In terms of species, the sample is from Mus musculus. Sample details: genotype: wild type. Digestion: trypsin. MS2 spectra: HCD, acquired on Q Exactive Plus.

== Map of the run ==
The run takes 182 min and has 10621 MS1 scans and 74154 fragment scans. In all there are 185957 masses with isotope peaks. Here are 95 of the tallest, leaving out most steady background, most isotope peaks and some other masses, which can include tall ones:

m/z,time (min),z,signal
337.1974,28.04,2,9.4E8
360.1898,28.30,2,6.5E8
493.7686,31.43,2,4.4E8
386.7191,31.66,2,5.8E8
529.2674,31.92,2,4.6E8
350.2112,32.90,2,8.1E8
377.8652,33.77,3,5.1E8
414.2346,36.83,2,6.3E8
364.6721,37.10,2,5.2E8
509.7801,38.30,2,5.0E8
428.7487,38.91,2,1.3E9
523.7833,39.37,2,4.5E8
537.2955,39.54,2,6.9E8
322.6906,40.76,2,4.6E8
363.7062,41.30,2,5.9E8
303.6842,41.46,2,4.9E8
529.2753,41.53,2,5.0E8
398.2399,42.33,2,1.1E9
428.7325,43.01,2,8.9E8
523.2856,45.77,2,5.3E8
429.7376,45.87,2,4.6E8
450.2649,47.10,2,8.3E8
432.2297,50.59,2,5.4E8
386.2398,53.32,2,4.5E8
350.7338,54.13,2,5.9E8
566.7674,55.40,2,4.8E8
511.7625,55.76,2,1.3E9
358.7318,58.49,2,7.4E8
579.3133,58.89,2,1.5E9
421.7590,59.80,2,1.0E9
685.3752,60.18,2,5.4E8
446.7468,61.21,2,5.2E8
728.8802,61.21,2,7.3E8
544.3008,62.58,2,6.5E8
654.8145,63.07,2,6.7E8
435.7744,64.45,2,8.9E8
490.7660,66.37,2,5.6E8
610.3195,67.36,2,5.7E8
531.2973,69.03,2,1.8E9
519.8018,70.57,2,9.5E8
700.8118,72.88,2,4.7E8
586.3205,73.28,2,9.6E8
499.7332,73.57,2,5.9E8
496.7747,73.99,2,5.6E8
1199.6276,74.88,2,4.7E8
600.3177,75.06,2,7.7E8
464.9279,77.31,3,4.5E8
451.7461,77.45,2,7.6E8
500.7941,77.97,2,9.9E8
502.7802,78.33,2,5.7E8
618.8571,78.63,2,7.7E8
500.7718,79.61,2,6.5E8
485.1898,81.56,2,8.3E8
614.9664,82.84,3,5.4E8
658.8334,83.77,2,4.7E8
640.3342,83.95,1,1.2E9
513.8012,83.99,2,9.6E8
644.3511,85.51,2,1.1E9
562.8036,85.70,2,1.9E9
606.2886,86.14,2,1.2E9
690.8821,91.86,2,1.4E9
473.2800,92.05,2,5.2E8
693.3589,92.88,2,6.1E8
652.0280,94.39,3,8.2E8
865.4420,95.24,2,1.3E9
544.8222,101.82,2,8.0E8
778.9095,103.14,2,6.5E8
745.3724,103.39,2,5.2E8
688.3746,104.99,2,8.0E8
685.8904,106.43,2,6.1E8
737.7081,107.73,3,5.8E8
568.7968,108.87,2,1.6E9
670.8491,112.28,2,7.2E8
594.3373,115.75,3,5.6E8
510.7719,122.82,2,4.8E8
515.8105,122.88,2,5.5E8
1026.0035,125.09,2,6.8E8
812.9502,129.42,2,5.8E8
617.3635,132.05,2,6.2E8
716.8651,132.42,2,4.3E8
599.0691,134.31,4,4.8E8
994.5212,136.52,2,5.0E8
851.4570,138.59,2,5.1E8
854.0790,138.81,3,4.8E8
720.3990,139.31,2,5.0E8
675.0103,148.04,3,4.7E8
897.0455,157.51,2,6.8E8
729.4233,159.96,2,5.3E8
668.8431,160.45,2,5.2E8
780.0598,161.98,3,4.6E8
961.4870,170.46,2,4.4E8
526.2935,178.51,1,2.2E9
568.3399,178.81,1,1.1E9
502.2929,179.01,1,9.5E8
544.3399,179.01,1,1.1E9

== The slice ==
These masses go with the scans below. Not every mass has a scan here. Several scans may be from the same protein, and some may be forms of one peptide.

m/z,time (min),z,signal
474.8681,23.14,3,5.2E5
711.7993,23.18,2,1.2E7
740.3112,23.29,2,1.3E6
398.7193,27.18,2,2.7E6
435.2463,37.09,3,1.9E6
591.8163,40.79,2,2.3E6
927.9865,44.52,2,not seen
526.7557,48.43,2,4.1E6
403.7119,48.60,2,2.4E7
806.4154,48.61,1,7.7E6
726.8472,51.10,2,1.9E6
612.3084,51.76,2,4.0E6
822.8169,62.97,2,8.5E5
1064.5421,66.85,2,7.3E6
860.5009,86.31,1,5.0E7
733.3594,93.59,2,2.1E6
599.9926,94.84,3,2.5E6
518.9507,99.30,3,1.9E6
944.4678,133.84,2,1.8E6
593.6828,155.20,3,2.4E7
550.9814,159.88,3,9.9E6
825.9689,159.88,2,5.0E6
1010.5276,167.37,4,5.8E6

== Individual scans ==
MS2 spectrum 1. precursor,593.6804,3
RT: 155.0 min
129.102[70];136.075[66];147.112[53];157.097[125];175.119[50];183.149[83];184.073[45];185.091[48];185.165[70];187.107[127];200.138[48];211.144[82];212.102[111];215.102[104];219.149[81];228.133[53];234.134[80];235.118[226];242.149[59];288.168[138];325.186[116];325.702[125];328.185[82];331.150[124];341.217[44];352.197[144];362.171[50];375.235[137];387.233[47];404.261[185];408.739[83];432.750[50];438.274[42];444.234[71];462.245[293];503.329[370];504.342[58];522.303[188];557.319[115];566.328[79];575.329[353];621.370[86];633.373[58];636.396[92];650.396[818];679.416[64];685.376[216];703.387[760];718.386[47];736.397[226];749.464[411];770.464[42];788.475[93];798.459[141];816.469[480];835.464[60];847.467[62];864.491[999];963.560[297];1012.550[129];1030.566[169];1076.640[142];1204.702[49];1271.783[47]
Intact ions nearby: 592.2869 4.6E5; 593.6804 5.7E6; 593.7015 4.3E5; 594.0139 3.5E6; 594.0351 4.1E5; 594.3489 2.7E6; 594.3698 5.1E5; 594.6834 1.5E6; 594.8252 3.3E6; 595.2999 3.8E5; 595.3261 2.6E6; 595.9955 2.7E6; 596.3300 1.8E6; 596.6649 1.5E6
Peptide candidates:
1) HPNILQLVDVFVTRK, probability 0.99
Fragment annotation:
129.102,y1-18
147.112,y1
187.107,VD-28 internal
200.138,NI-28 internal
212.102,PN internal
215.102,VD internal
228.133,NI internal
235.118,b2
242.149,LQ internal
288.168,b5^2
325.186,PNI internal
325.702,y5^2
328.185,LVD internal
331.150,b3-18
341.217,NIL internal
352.197,b6^2
362.171,DVF internal
375.235,y6^2
387.233,y3-17
404.261,y3
408.739,b7^2
432.750,y7^2
444.234,b4-18
462.245,b4
503.329,y4
557.319,b5-18
566.328,PNILQ internal
575.329,b5
633.373,y5-17
650.396,y5
679.416,PNILQL internal
685.376,b6-18
703.387,b6
749.464,y6
788.475,a7
798.459,b7-18
816.469,b7
847.467,y7-17
864.491,y7
963.560,y8
1012.550,b9-18
1030.566,b9
1076.640,y9
1204.702,y10

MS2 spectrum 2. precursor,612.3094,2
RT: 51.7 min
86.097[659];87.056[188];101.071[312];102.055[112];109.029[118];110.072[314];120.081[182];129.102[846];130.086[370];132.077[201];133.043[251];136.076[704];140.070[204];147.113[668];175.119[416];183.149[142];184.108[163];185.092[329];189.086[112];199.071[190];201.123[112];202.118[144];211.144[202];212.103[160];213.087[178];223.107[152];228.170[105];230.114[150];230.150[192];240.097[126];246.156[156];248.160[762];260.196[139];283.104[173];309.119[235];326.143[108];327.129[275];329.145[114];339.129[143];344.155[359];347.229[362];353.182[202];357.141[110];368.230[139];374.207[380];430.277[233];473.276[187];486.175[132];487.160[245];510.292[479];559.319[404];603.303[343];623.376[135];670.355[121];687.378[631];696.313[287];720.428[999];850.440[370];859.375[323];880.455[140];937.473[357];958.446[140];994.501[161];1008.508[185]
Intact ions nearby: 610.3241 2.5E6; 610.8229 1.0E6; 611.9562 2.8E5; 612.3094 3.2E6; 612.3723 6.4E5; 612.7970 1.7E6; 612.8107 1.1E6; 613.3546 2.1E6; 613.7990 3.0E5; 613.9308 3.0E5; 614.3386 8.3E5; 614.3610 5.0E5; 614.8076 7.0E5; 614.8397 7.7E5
Peptide candidates:
1) QTNC[Carbamidomethyl]PLYVTK, probability 0.99
Fragment annotation:
86.097,immonium L/I
87.056,immonium N
101.071,a1
129.102,y1-18
130.086,y1-17
133.043,immonium C(cam)
136.076,immonium Y
147.113,y1
183.149,PL-28 internal
201.123,VT internal
202.118,a2
211.144,PL internal
212.103,b2-18
213.087,b2-17
230.114,b2
230.150,y2-18
248.160,y2
326.143,b3-18
327.129,b3-17
344.155,b3
347.229,y3
374.207,PLY internal
473.276,PLYV internal
486.175,b4-18
487.160,b4-17
510.292,y4
603.303,precursor-18^2
623.376,y5
696.313,b6-18
720.428,y6
859.375,b7-18
880.455,y7
958.446,b8-18
994.501,y8

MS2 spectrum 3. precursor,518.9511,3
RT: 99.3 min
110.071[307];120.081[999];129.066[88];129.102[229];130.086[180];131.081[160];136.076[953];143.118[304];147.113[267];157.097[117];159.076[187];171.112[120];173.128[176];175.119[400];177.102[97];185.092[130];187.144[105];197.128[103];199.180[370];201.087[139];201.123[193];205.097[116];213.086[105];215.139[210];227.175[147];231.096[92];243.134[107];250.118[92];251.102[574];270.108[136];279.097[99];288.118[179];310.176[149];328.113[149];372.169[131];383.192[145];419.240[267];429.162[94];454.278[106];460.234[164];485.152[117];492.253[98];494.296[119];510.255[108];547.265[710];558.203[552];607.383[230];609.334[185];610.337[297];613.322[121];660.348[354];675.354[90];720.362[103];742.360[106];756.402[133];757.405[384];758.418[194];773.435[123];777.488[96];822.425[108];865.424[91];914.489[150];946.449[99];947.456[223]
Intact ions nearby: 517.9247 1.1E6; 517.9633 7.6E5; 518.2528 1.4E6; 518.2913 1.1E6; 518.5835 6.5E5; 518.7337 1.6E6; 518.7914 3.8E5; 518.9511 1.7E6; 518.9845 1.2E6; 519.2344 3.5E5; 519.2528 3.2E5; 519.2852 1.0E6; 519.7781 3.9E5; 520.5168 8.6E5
Peptide candidates: unknown

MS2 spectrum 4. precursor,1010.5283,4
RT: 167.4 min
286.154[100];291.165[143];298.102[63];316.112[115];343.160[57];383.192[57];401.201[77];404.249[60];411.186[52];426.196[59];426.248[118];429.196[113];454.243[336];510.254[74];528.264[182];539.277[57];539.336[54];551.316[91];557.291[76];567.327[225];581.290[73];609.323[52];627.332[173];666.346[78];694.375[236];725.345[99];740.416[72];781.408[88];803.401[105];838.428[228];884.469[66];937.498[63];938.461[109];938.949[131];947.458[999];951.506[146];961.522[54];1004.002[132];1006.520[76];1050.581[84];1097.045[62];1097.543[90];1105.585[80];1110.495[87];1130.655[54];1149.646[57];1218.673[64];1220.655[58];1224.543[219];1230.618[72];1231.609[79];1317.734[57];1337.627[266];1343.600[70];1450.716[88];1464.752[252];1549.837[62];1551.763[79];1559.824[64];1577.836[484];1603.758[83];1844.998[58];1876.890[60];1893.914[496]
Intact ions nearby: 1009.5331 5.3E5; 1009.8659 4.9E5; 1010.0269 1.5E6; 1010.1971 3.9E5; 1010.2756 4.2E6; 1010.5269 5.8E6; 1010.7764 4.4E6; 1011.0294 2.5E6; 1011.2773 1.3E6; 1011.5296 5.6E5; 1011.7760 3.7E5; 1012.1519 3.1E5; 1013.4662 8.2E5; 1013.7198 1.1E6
Peptide candidates: not identified

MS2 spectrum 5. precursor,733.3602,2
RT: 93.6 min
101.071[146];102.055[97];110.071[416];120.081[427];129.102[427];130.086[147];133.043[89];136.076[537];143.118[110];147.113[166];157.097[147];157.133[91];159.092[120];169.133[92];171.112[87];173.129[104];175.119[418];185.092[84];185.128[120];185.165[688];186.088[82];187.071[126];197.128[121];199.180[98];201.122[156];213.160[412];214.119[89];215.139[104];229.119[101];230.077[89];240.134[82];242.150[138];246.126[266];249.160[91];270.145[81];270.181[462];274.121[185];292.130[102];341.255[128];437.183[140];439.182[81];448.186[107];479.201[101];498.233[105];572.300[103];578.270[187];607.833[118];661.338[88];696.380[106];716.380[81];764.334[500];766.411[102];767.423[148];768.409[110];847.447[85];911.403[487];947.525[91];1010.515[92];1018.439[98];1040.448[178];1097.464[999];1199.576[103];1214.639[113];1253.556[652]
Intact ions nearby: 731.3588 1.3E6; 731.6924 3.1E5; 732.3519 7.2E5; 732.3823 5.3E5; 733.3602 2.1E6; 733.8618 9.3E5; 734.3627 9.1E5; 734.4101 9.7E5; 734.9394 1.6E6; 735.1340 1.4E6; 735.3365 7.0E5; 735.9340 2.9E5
Peptide candidates:
1) VIGVGEFGEVC[Carbamidomethyl]SGR, probability 0.99
Fragment annotation:
102.055,immonium E
120.081,immonium F
129.102,GV-28 internal
133.043,immonium C(cam)
143.118,IG-28 internal
157.097,GV internal
171.112,IG internal
175.119,y1
185.165,a2
187.071,GE internal
201.122,EV-28 internal
213.160,b2
214.119,GVG internal
229.119,EV internal
270.181,b3
479.201,y4
578.270,y5
764.334,y7
911.403,y8
1040.448,y9
1097.464,y10
1253.556,y12

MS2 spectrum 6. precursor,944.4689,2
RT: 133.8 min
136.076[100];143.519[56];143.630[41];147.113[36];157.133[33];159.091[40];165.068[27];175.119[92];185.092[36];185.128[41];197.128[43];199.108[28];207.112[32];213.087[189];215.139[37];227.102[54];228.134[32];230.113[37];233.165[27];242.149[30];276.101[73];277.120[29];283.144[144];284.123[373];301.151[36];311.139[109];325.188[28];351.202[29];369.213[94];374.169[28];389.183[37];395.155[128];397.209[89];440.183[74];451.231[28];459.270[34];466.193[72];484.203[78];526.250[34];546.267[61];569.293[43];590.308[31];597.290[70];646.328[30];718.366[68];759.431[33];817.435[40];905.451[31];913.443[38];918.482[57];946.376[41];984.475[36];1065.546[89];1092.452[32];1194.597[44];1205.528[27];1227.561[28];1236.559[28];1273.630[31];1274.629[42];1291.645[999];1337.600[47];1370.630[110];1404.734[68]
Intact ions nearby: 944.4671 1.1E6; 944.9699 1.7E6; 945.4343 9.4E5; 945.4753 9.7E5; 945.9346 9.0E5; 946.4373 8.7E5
Peptide candidates:
1) EAPDALPEFTVQMGNLR, probability 0.99
Fragment annotation:
157.133,AL-28 internal
175.119,y1
185.092,PD-28 internal
185.128,AL internal
199.108,PE-28 internal
213.087,PD internal
227.102,PE internal
228.134,VQ internal
277.120,EF internal
284.123,APD internal
374.169,PEF internal
395.155,b4-18
397.209,PDAL internal
451.231,y8-17^2
459.270,y4
466.193,b5-18
484.203,b5
569.293,a6
590.308,y5
597.290,b6
646.328,y11^2
718.366,y6
817.435,y7
918.482,y8
1065.546,y9
1194.597,y10
1273.630,y11-18
1274.629,y11-17
1291.645,y11
1404.734,y12

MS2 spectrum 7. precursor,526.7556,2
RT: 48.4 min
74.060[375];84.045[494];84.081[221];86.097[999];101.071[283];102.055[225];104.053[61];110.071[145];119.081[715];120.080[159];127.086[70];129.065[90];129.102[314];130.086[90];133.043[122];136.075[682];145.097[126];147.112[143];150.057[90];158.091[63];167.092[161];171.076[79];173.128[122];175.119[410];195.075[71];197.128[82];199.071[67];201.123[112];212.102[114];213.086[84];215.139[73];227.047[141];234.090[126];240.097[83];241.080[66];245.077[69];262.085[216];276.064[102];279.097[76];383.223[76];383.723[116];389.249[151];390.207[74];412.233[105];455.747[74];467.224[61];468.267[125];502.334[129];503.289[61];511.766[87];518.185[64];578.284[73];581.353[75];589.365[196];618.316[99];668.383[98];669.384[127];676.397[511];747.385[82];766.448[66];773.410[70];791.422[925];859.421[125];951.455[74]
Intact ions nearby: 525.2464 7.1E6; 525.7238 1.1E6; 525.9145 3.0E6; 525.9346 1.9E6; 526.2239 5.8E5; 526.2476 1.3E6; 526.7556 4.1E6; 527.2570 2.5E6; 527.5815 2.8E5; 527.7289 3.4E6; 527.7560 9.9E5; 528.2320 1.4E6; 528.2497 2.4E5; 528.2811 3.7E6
Peptide candidates:
1) TC[Carbamidomethyl]N[Deamidated]SSLTLR, probability 0.99
Fragment annotation:
74.060,a1
86.097,immonium L/I
133.043,immonium C(cam)
158.091,y1-17
175.119,y1
234.090,a2
262.085,b2
389.249,y3
467.224,y8-18^2
502.334,y4
589.365,y5
676.397,y6
773.410,y7-18
791.422,y7
951.455,y8

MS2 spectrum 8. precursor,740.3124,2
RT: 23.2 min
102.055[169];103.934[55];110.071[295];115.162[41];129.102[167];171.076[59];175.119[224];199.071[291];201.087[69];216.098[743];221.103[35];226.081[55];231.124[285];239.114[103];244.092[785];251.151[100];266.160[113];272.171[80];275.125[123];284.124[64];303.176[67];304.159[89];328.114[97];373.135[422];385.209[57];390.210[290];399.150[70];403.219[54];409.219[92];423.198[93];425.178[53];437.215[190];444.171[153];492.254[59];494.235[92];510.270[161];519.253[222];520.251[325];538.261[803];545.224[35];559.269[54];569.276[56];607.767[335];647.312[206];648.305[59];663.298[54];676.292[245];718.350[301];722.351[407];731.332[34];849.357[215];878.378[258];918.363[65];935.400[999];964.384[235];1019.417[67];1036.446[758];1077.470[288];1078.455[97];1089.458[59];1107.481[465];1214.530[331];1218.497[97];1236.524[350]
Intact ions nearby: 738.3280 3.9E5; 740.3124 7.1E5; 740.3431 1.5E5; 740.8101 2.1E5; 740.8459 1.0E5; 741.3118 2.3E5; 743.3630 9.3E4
Peptide candidates:
1) [Carbamidomethyl]-GEEATGC[Carbamidomethyl]AQESQR, probability 0.70
Fragment annotation:
102.055,immonium E
175.119,y1
201.087,EA internal
216.098,a2
226.081,b2-18
244.092,b2
303.176,y2
373.135,b3
390.210,y3
444.171,b4
519.253,y4
545.224,b5
647.312,y5
718.350,y6
878.378,y7
935.400,y8
1019.417,y9-17
1036.446,y9
1107.481,y10
1236.524,y11

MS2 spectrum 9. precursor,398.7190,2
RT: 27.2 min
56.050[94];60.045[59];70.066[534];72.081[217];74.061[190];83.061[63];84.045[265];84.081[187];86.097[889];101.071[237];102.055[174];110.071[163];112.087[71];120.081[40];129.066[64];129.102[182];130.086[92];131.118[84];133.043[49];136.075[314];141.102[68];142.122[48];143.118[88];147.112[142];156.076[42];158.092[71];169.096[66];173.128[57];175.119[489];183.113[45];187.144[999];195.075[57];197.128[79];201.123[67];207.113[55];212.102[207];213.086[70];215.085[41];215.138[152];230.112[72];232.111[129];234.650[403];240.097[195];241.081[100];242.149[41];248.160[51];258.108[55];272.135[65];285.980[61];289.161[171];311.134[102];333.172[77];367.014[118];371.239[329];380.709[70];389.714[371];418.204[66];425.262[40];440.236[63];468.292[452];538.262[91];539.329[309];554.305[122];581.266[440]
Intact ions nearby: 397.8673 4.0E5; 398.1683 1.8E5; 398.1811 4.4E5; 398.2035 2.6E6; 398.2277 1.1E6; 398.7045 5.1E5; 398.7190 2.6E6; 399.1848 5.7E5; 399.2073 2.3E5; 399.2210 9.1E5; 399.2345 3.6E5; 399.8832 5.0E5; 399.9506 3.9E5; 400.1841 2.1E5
Peptide candidates:
1) QQ[Deamidated]APPVR, probability 0.60
2) Q[Deamidated]QAPPVR, probability 0.35
Too few site-determining ions to place the modification firmly.
Fragment annotation, taking the likeliest candidate:
70.066,immonium P
72.081,immonium V
84.045,immonium Q-17
101.071,a1
112.087,immonium R-17
158.092,y1-17
175.119,y1
230.112,a2
234.650,y4^2
240.097,b2-18
241.081,b2-17
258.108,b2
311.134,b3-18
371.239,y3
389.714,precursor-18^2
468.292,y4
539.329,y5

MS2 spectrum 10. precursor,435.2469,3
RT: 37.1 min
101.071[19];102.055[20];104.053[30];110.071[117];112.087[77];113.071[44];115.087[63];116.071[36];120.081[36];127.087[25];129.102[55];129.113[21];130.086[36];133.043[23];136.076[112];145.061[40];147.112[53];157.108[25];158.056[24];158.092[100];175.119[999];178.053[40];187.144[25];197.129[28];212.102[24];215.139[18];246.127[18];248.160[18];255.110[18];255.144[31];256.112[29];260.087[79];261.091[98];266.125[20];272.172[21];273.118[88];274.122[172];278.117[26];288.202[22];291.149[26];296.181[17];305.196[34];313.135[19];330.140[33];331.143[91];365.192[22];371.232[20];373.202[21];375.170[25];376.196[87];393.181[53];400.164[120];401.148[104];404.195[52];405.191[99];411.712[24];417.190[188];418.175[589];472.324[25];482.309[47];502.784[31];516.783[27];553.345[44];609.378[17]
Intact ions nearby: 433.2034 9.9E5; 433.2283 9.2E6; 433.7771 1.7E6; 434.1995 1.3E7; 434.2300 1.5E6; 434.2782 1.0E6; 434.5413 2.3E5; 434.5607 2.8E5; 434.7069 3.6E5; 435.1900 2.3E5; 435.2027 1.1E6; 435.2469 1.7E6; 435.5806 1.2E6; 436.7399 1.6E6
Peptide candidates:
1) RRPPEDAPLPR, probability 0.99
Fragment annotation:
102.055,immonium E
112.087,immonium R-17
129.113,a1
157.108,b2^2
158.092,y1-17
175.119,y1
255.144,y2-17
272.172,y2
296.181,b2-17
376.196,b6^2
411.712,b7^2
482.309,y4
516.783,b9^2
553.345,y5

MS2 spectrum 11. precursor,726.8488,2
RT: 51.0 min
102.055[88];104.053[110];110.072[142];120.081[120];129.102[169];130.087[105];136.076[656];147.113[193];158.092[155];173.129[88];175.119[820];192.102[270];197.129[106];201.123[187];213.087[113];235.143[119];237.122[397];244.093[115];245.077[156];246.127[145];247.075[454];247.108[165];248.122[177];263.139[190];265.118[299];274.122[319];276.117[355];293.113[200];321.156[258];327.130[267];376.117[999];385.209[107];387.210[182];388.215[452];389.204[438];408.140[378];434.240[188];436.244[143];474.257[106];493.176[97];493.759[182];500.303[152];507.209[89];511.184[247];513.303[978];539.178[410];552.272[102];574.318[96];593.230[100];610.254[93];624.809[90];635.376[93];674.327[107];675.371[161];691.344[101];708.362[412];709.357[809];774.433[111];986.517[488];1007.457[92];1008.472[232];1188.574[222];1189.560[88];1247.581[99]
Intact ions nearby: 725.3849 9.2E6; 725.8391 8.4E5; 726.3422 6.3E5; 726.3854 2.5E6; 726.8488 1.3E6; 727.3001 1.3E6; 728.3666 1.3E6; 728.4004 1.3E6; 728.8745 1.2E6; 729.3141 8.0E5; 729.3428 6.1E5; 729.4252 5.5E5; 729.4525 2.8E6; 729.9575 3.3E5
Peptide candidates:
1) YTSDPN[Deamidated]VTSVGPSK, probability 0.98
Fragment annotation:
129.102,y1-18
130.087,y1-17
136.076,immonium Y
147.113,y1
237.122,a2
247.108,b2-18
265.118,b2
388.215,y4
493.759,y10^2
574.318,y6
675.371,y7
774.433,y8
986.517,y10
1188.574,y12

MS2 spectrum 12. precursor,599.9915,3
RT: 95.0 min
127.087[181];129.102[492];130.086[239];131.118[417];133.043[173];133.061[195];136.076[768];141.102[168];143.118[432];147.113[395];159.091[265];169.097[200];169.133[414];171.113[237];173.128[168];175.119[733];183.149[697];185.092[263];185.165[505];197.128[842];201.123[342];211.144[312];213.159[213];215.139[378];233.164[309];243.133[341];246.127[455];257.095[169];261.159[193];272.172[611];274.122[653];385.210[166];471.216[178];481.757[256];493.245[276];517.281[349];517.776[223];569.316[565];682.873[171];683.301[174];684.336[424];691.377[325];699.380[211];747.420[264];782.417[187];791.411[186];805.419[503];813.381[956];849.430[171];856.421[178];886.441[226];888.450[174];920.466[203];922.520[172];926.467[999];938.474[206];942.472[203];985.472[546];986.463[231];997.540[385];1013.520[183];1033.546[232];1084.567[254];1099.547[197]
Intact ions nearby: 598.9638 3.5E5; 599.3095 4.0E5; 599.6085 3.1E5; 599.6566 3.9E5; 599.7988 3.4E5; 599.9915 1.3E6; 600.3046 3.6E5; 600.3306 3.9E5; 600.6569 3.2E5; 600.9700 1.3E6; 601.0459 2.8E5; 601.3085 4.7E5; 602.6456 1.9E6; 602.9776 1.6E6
Peptide candidates: unidentified

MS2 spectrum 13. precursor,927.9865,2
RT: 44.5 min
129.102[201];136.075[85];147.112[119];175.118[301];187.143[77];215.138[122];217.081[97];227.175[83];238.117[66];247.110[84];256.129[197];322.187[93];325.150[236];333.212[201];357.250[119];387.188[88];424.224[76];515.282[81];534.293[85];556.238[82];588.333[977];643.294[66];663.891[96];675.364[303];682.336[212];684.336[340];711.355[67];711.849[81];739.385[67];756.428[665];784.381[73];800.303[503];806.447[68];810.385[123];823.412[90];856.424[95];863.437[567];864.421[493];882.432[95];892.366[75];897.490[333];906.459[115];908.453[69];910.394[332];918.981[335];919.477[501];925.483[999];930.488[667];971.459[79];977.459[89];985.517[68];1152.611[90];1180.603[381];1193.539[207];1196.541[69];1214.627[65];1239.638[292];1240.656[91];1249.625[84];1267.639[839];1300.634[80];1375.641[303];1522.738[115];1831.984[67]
Peptide candidates:
1) TQGR[Methyl]GGPASVPSASPGTSVK, probability 0.35
Fragment annotation:
129.102,y1-18
147.112,y1
238.117,PAS-18 internal
256.129,PAS internal
333.212,y3
515.282,y11^2
588.333,y6
675.364,y7
711.355,b16^2
739.385,b8
897.490,a10
908.453,b10-17
918.981,precursor-18^2
919.477,precursor-17^2
925.483,b10
930.488,y10
1152.611,a13
1180.603,b13
1239.638,a14
1249.625,b14-18
1267.639,b14

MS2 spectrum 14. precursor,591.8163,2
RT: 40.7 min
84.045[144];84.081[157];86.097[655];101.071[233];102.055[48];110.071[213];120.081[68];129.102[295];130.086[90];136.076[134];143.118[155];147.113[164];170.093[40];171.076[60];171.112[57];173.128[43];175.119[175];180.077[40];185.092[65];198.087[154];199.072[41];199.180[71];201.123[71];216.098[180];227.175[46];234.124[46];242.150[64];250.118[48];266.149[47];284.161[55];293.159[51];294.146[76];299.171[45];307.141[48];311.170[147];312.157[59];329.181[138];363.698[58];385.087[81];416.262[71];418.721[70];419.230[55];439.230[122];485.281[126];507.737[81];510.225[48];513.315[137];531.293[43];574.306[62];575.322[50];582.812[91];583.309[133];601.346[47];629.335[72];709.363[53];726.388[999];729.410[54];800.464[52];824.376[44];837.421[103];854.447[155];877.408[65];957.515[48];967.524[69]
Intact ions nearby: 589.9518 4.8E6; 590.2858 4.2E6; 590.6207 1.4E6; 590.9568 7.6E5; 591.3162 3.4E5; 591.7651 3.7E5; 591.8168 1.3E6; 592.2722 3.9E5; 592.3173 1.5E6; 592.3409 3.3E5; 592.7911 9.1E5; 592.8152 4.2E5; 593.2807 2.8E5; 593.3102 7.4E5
Peptide candidates:
1) QSIQPGSPVNR, probability 0.99
Fragment annotation:
84.045,immonium Q-17
86.097,immonium L/I
101.071,a1
173.128,SI-28 internal
175.119,y1
185.092,SP internal
198.087,b2-18
199.072,b2-17
201.123,SI internal
216.098,b2
242.150,IQ internal
266.149,SPV-18 internal
284.161,SPV internal
311.170,b3-18
312.157,b3-17
329.181,b3
363.698,y7^2
418.721,y8-18^2
439.230,b4-18
485.281,y4
582.812,precursor-18^2
629.335,y6
709.363,y7-17
726.388,y7
837.421,y8-17
854.447,y8
967.524,y9

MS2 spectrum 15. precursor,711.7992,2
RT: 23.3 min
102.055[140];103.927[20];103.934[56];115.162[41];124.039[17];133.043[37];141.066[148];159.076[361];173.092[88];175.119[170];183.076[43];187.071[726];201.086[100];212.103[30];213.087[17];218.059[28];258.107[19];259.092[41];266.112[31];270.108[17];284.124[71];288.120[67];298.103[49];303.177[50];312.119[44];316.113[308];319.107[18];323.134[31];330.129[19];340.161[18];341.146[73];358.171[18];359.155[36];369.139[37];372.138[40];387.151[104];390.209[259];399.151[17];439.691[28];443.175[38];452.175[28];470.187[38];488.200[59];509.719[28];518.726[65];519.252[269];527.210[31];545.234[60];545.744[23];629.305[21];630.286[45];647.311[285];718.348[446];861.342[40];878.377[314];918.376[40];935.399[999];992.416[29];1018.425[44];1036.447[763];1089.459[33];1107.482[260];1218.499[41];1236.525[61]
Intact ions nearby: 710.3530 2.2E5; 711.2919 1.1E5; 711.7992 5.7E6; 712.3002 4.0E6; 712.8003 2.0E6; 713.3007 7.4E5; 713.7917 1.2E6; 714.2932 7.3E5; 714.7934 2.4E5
Peptide candidates:
1) GEEATGC[Carbamidomethyl]AQESQR, probability 0.99
Fragment annotation:
102.055,immonium E
133.043,immonium C(cam)
159.076,a2
173.092,AT internal
175.119,y1
183.076,EA-18 internal
187.071,b2
201.086,EA internal
218.059,GC[Carbamidomethyl] internal
258.107,QE internal
259.092,EE internal
288.120,a3
298.103,b3-18
303.177,y2
312.119,EEA-18 internal
316.113,b3
319.107,TGC[Carbamidomethyl] internal
330.129,EEA internal
359.155,a4
369.139,b4-18
387.151,b4
390.209,y3
439.691,y7^2
470.187,b5-18
488.200,b5
509.719,y9-18^2
518.726,y9^2
519.252,y4
527.210,b6-18
629.305,y5-18
630.286,y5-17
647.311,y5
718.348,y6
878.377,y7
918.376,y8-17
935.399,y8
1036.447,y9
1107.482,y10
1236.525,y11

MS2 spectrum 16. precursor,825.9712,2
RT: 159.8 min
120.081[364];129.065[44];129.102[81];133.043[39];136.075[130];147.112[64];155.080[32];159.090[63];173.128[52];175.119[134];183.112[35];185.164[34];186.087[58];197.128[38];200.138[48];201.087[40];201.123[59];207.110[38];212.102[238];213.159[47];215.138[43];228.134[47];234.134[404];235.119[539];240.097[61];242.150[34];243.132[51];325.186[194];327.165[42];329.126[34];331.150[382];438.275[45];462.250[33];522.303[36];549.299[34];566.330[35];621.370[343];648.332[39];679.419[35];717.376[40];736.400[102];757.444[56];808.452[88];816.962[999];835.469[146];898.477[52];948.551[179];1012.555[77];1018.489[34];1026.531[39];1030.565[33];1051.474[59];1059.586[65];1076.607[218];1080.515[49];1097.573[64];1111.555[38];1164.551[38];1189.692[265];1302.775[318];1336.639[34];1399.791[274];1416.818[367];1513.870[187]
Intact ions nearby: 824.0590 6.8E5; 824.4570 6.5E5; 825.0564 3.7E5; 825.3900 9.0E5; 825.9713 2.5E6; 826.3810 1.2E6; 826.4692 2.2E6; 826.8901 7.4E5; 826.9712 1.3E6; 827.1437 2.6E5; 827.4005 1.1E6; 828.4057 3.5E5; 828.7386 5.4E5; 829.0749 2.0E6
Relative to scan 1, this peptide measures about 128.09 Da lighter. The peaks in common include that scan's b2, b4 and b9. Moved by the same mass: that scan's y5 to 522.303 (y4 here), y6 to 621.370 (y5 here), y7 to 736.400 (y6 here), y8 to 835.469 (y7 here), y9 to 948.551 (y8 here).
Peptide candidates:
1) HPNILQLVDVFVTR, probability 0.99
Fragment annotation:
120.081,immonium F
173.128,VT-28 internal
175.119,y1
183.112,VT-18 internal
185.164,LV-28 internal
200.138,NI-28 internal
201.123,VT internal
212.102,PN internal
213.159,LV internal
228.134,NI internal
235.119,b2
242.150,LQ internal
325.186,PNI internal
331.150,b3-18
462.250,b4
522.303,y4
566.330,PNILQ internal
621.370,y5
736.400,y6
757.444,y13^2
816.962,precursor-18^2
835.469,y7
948.551,y8
1012.555,b9-18
1030.565,b9
1059.586,y9-17
1076.607,y9
1189.692,y10
1302.775,y11
1399.791,y12-17
1416.818,y12
1513.870,y13

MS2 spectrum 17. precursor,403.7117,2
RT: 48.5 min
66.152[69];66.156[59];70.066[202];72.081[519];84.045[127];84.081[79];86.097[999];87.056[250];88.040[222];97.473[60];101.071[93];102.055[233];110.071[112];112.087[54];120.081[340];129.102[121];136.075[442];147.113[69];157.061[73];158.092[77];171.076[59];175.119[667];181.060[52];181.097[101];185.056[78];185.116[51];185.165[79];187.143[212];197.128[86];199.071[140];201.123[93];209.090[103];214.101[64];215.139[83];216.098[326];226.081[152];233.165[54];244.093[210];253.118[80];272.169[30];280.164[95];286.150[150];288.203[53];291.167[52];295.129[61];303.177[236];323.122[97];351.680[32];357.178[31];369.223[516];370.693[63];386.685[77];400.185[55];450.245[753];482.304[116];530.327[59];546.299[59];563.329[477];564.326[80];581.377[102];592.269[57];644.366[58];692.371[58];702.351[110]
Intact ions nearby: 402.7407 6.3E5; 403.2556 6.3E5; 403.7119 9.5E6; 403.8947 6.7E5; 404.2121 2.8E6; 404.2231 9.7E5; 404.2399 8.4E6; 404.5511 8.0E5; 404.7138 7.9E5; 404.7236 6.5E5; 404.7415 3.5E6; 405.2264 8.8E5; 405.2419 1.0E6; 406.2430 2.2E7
Peptide candidates:
1) NEPPPPR, probability 0.90
Fragment annotation:
70.066,immonium P
84.045,immonium E-18
87.056,a1
102.055,immonium E
112.087,immonium R-17
158.092,y1-17
175.119,y1
216.098,a2
226.081,b2-18
244.093,b2
272.169,y2
369.223,y3
546.299,y5-17
563.329,y5
692.371,y6

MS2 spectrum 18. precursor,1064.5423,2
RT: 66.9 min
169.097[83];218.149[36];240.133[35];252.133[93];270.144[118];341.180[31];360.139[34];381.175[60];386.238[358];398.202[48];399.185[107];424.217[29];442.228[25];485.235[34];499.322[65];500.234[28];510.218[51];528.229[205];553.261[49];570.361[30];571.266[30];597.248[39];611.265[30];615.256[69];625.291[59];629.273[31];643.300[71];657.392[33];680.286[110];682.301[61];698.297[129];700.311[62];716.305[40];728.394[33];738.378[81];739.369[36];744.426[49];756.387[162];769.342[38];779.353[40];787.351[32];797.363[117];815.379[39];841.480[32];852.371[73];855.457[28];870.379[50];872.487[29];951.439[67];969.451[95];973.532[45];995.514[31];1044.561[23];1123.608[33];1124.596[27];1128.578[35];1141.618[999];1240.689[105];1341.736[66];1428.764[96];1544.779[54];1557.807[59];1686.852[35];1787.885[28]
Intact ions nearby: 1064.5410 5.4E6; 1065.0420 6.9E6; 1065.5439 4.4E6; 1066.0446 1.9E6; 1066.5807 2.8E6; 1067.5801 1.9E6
Peptide candidates:
1) ATPATEESTVPATQSSALPAAK, probability 0.98
Fragment annotation:
169.097,PA internal
218.149,y2
240.133,PAA internal
252.133,b3-18
270.144,b3
341.180,b4
360.139,TEE internal
386.238,y4
398.202,PATQ internal
399.185,PATE internal
424.217,b5-18
442.228,b5
485.235,PATQS internal
499.322,y5
528.229,PATEE internal
553.261,b6-18
570.361,y6
571.266,b6
615.256,PATEES internal
657.392,y7
682.301,b7-18
700.311,b7
744.426,y8
769.342,b8-18
787.351,b8
855.457,y9-17
870.379,b9-18
872.487,y9
969.451,b10-18
973.532,y10
1044.561,y11
1123.608,y12-18
1124.596,y12-17
1141.618,y12
1240.689,y13
1341.736,y14
1428.764,y15
1557.807,y16
1686.852,y17
1787.885,y18

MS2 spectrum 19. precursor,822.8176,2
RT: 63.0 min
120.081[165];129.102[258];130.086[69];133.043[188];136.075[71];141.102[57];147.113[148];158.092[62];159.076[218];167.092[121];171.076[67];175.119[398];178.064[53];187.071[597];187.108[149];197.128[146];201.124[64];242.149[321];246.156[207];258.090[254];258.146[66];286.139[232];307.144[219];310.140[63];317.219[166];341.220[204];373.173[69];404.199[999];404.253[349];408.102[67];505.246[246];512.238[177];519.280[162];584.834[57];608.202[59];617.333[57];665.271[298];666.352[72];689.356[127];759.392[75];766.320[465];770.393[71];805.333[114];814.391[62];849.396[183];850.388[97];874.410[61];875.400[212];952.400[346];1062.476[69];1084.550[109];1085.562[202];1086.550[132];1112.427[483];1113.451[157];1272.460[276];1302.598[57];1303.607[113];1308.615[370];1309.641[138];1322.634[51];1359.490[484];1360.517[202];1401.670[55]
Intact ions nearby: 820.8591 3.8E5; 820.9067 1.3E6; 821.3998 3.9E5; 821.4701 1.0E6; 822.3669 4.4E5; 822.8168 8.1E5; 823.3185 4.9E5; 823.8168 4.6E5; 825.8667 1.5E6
Peptide candidates:
1) GEVSC[Carbamidomethyl]C[Carbamidomethyl]WTC[Carbamidomethyl]TPC[Carbamidomethyl]K, probability 0.99
Fragment annotation:
129.102,y1-18
130.086,y1-17
133.043,immonium C(cam)
147.113,y1
159.076,a2
187.071,b2
187.108,VS internal
258.090,PC[Carbamidomethyl] internal
258.146,a3
286.139,b3
307.144,y2
373.173,b4
404.199,y3
408.102,SC[Carbamidomethyl]C[Carbamidomethyl] internal
505.246,y4
665.271,y5
766.320,y6
952.400,y7
1112.427,y8
1272.460,y9
1359.490,y10

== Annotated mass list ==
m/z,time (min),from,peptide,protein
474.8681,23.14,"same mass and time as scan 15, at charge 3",GEEATGC[Carbamidomethyl]AQESQR,Camkv
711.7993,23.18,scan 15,GEEATGC[Carbamidomethyl]AQESQR,Camkv
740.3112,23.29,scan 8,[Carbamidomethyl]-GEEATGC[Carbamidomethyl]AQESQR (uncertain),"Camkv, if the peptide is right"
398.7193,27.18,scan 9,QQ[Deamidated]APPVR (site uncertain),Dpysl2
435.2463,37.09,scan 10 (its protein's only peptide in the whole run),RRPPEDAPLPR,Ildr2 (rests on one peptide)
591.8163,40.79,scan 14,QSIQPGSPVNR,Plxnb1
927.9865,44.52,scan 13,TQGR[Methyl]GGPASVPSASPGTSVK (only a guess),"Dync1li2, if the peptide is right"
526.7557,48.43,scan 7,TC[Carbamidomethyl]N[Deamidated]SSLTLR,Grm5
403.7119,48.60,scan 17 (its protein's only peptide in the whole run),NEPPPPR,Sltm (rests on one peptide)
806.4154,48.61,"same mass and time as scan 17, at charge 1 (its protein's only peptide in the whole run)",NEPPPPR,Sltm (rests on one peptide)
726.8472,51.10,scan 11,YTSDPN[Deamidated]VTSVGPSK,Plxnb1
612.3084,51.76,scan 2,QTNC[Carbamidomethyl]PLYVTK,Dpysl2 (or a close relative)
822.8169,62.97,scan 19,GEVSC[Carbamidomethyl]C[Carbamidomethyl]WTC[Carbamidomethyl]TPC[Carbamidomethyl]K,Grm5
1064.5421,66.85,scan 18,ATPATEESTVPATQSSALPAAK,Camkv
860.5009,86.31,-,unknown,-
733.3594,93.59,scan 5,VIGVGEFGEVC[Carbamidomethyl]SGR,Epha4
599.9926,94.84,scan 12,unknown,-
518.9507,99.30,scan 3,unknown,-
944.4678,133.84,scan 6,EAPDALPEFTVQMGNLR,Plxnb1
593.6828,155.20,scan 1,HPNILQLVDVFVTRK,Camkv
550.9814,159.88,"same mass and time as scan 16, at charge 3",HPNILQLVDVFVTR,Camkv
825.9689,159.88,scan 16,HPNILQLVDVFVTR,Camkv
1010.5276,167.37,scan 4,unknown,-

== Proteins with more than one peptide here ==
- Scans 1, 15, 16 and 18: 4 peptides of CaM kinase-like vesicle-associated protein (Camkv, Q3UHL1). These scans cover residues 79-93, 445-466 and 496-508 of its 512 residues. Scan 8 may belong here too.
- Scans 2 and 9: 2 peptides of Dihydropyrimidinase-related protein 2 (Dpysl2, O08553). These scans cover residues 245-254 and 526-532 of its 572 residues. 1 of the peptides could also come from a close relative.
- Scans 6, 11 and 14: 3 peptides of Plexin-B1 (Plxnb1, Q8CJH3). These scans cover residues 445-455, 1246-1259 and 1437-1453 of its 2119 residues.
- Scans 7 and 19: 2 peptides of Metabotropic glutamate receptor 5 (Grm5, Q3UVX5). These scans cover residues 379-387 and 525-537 of its 1203 residues.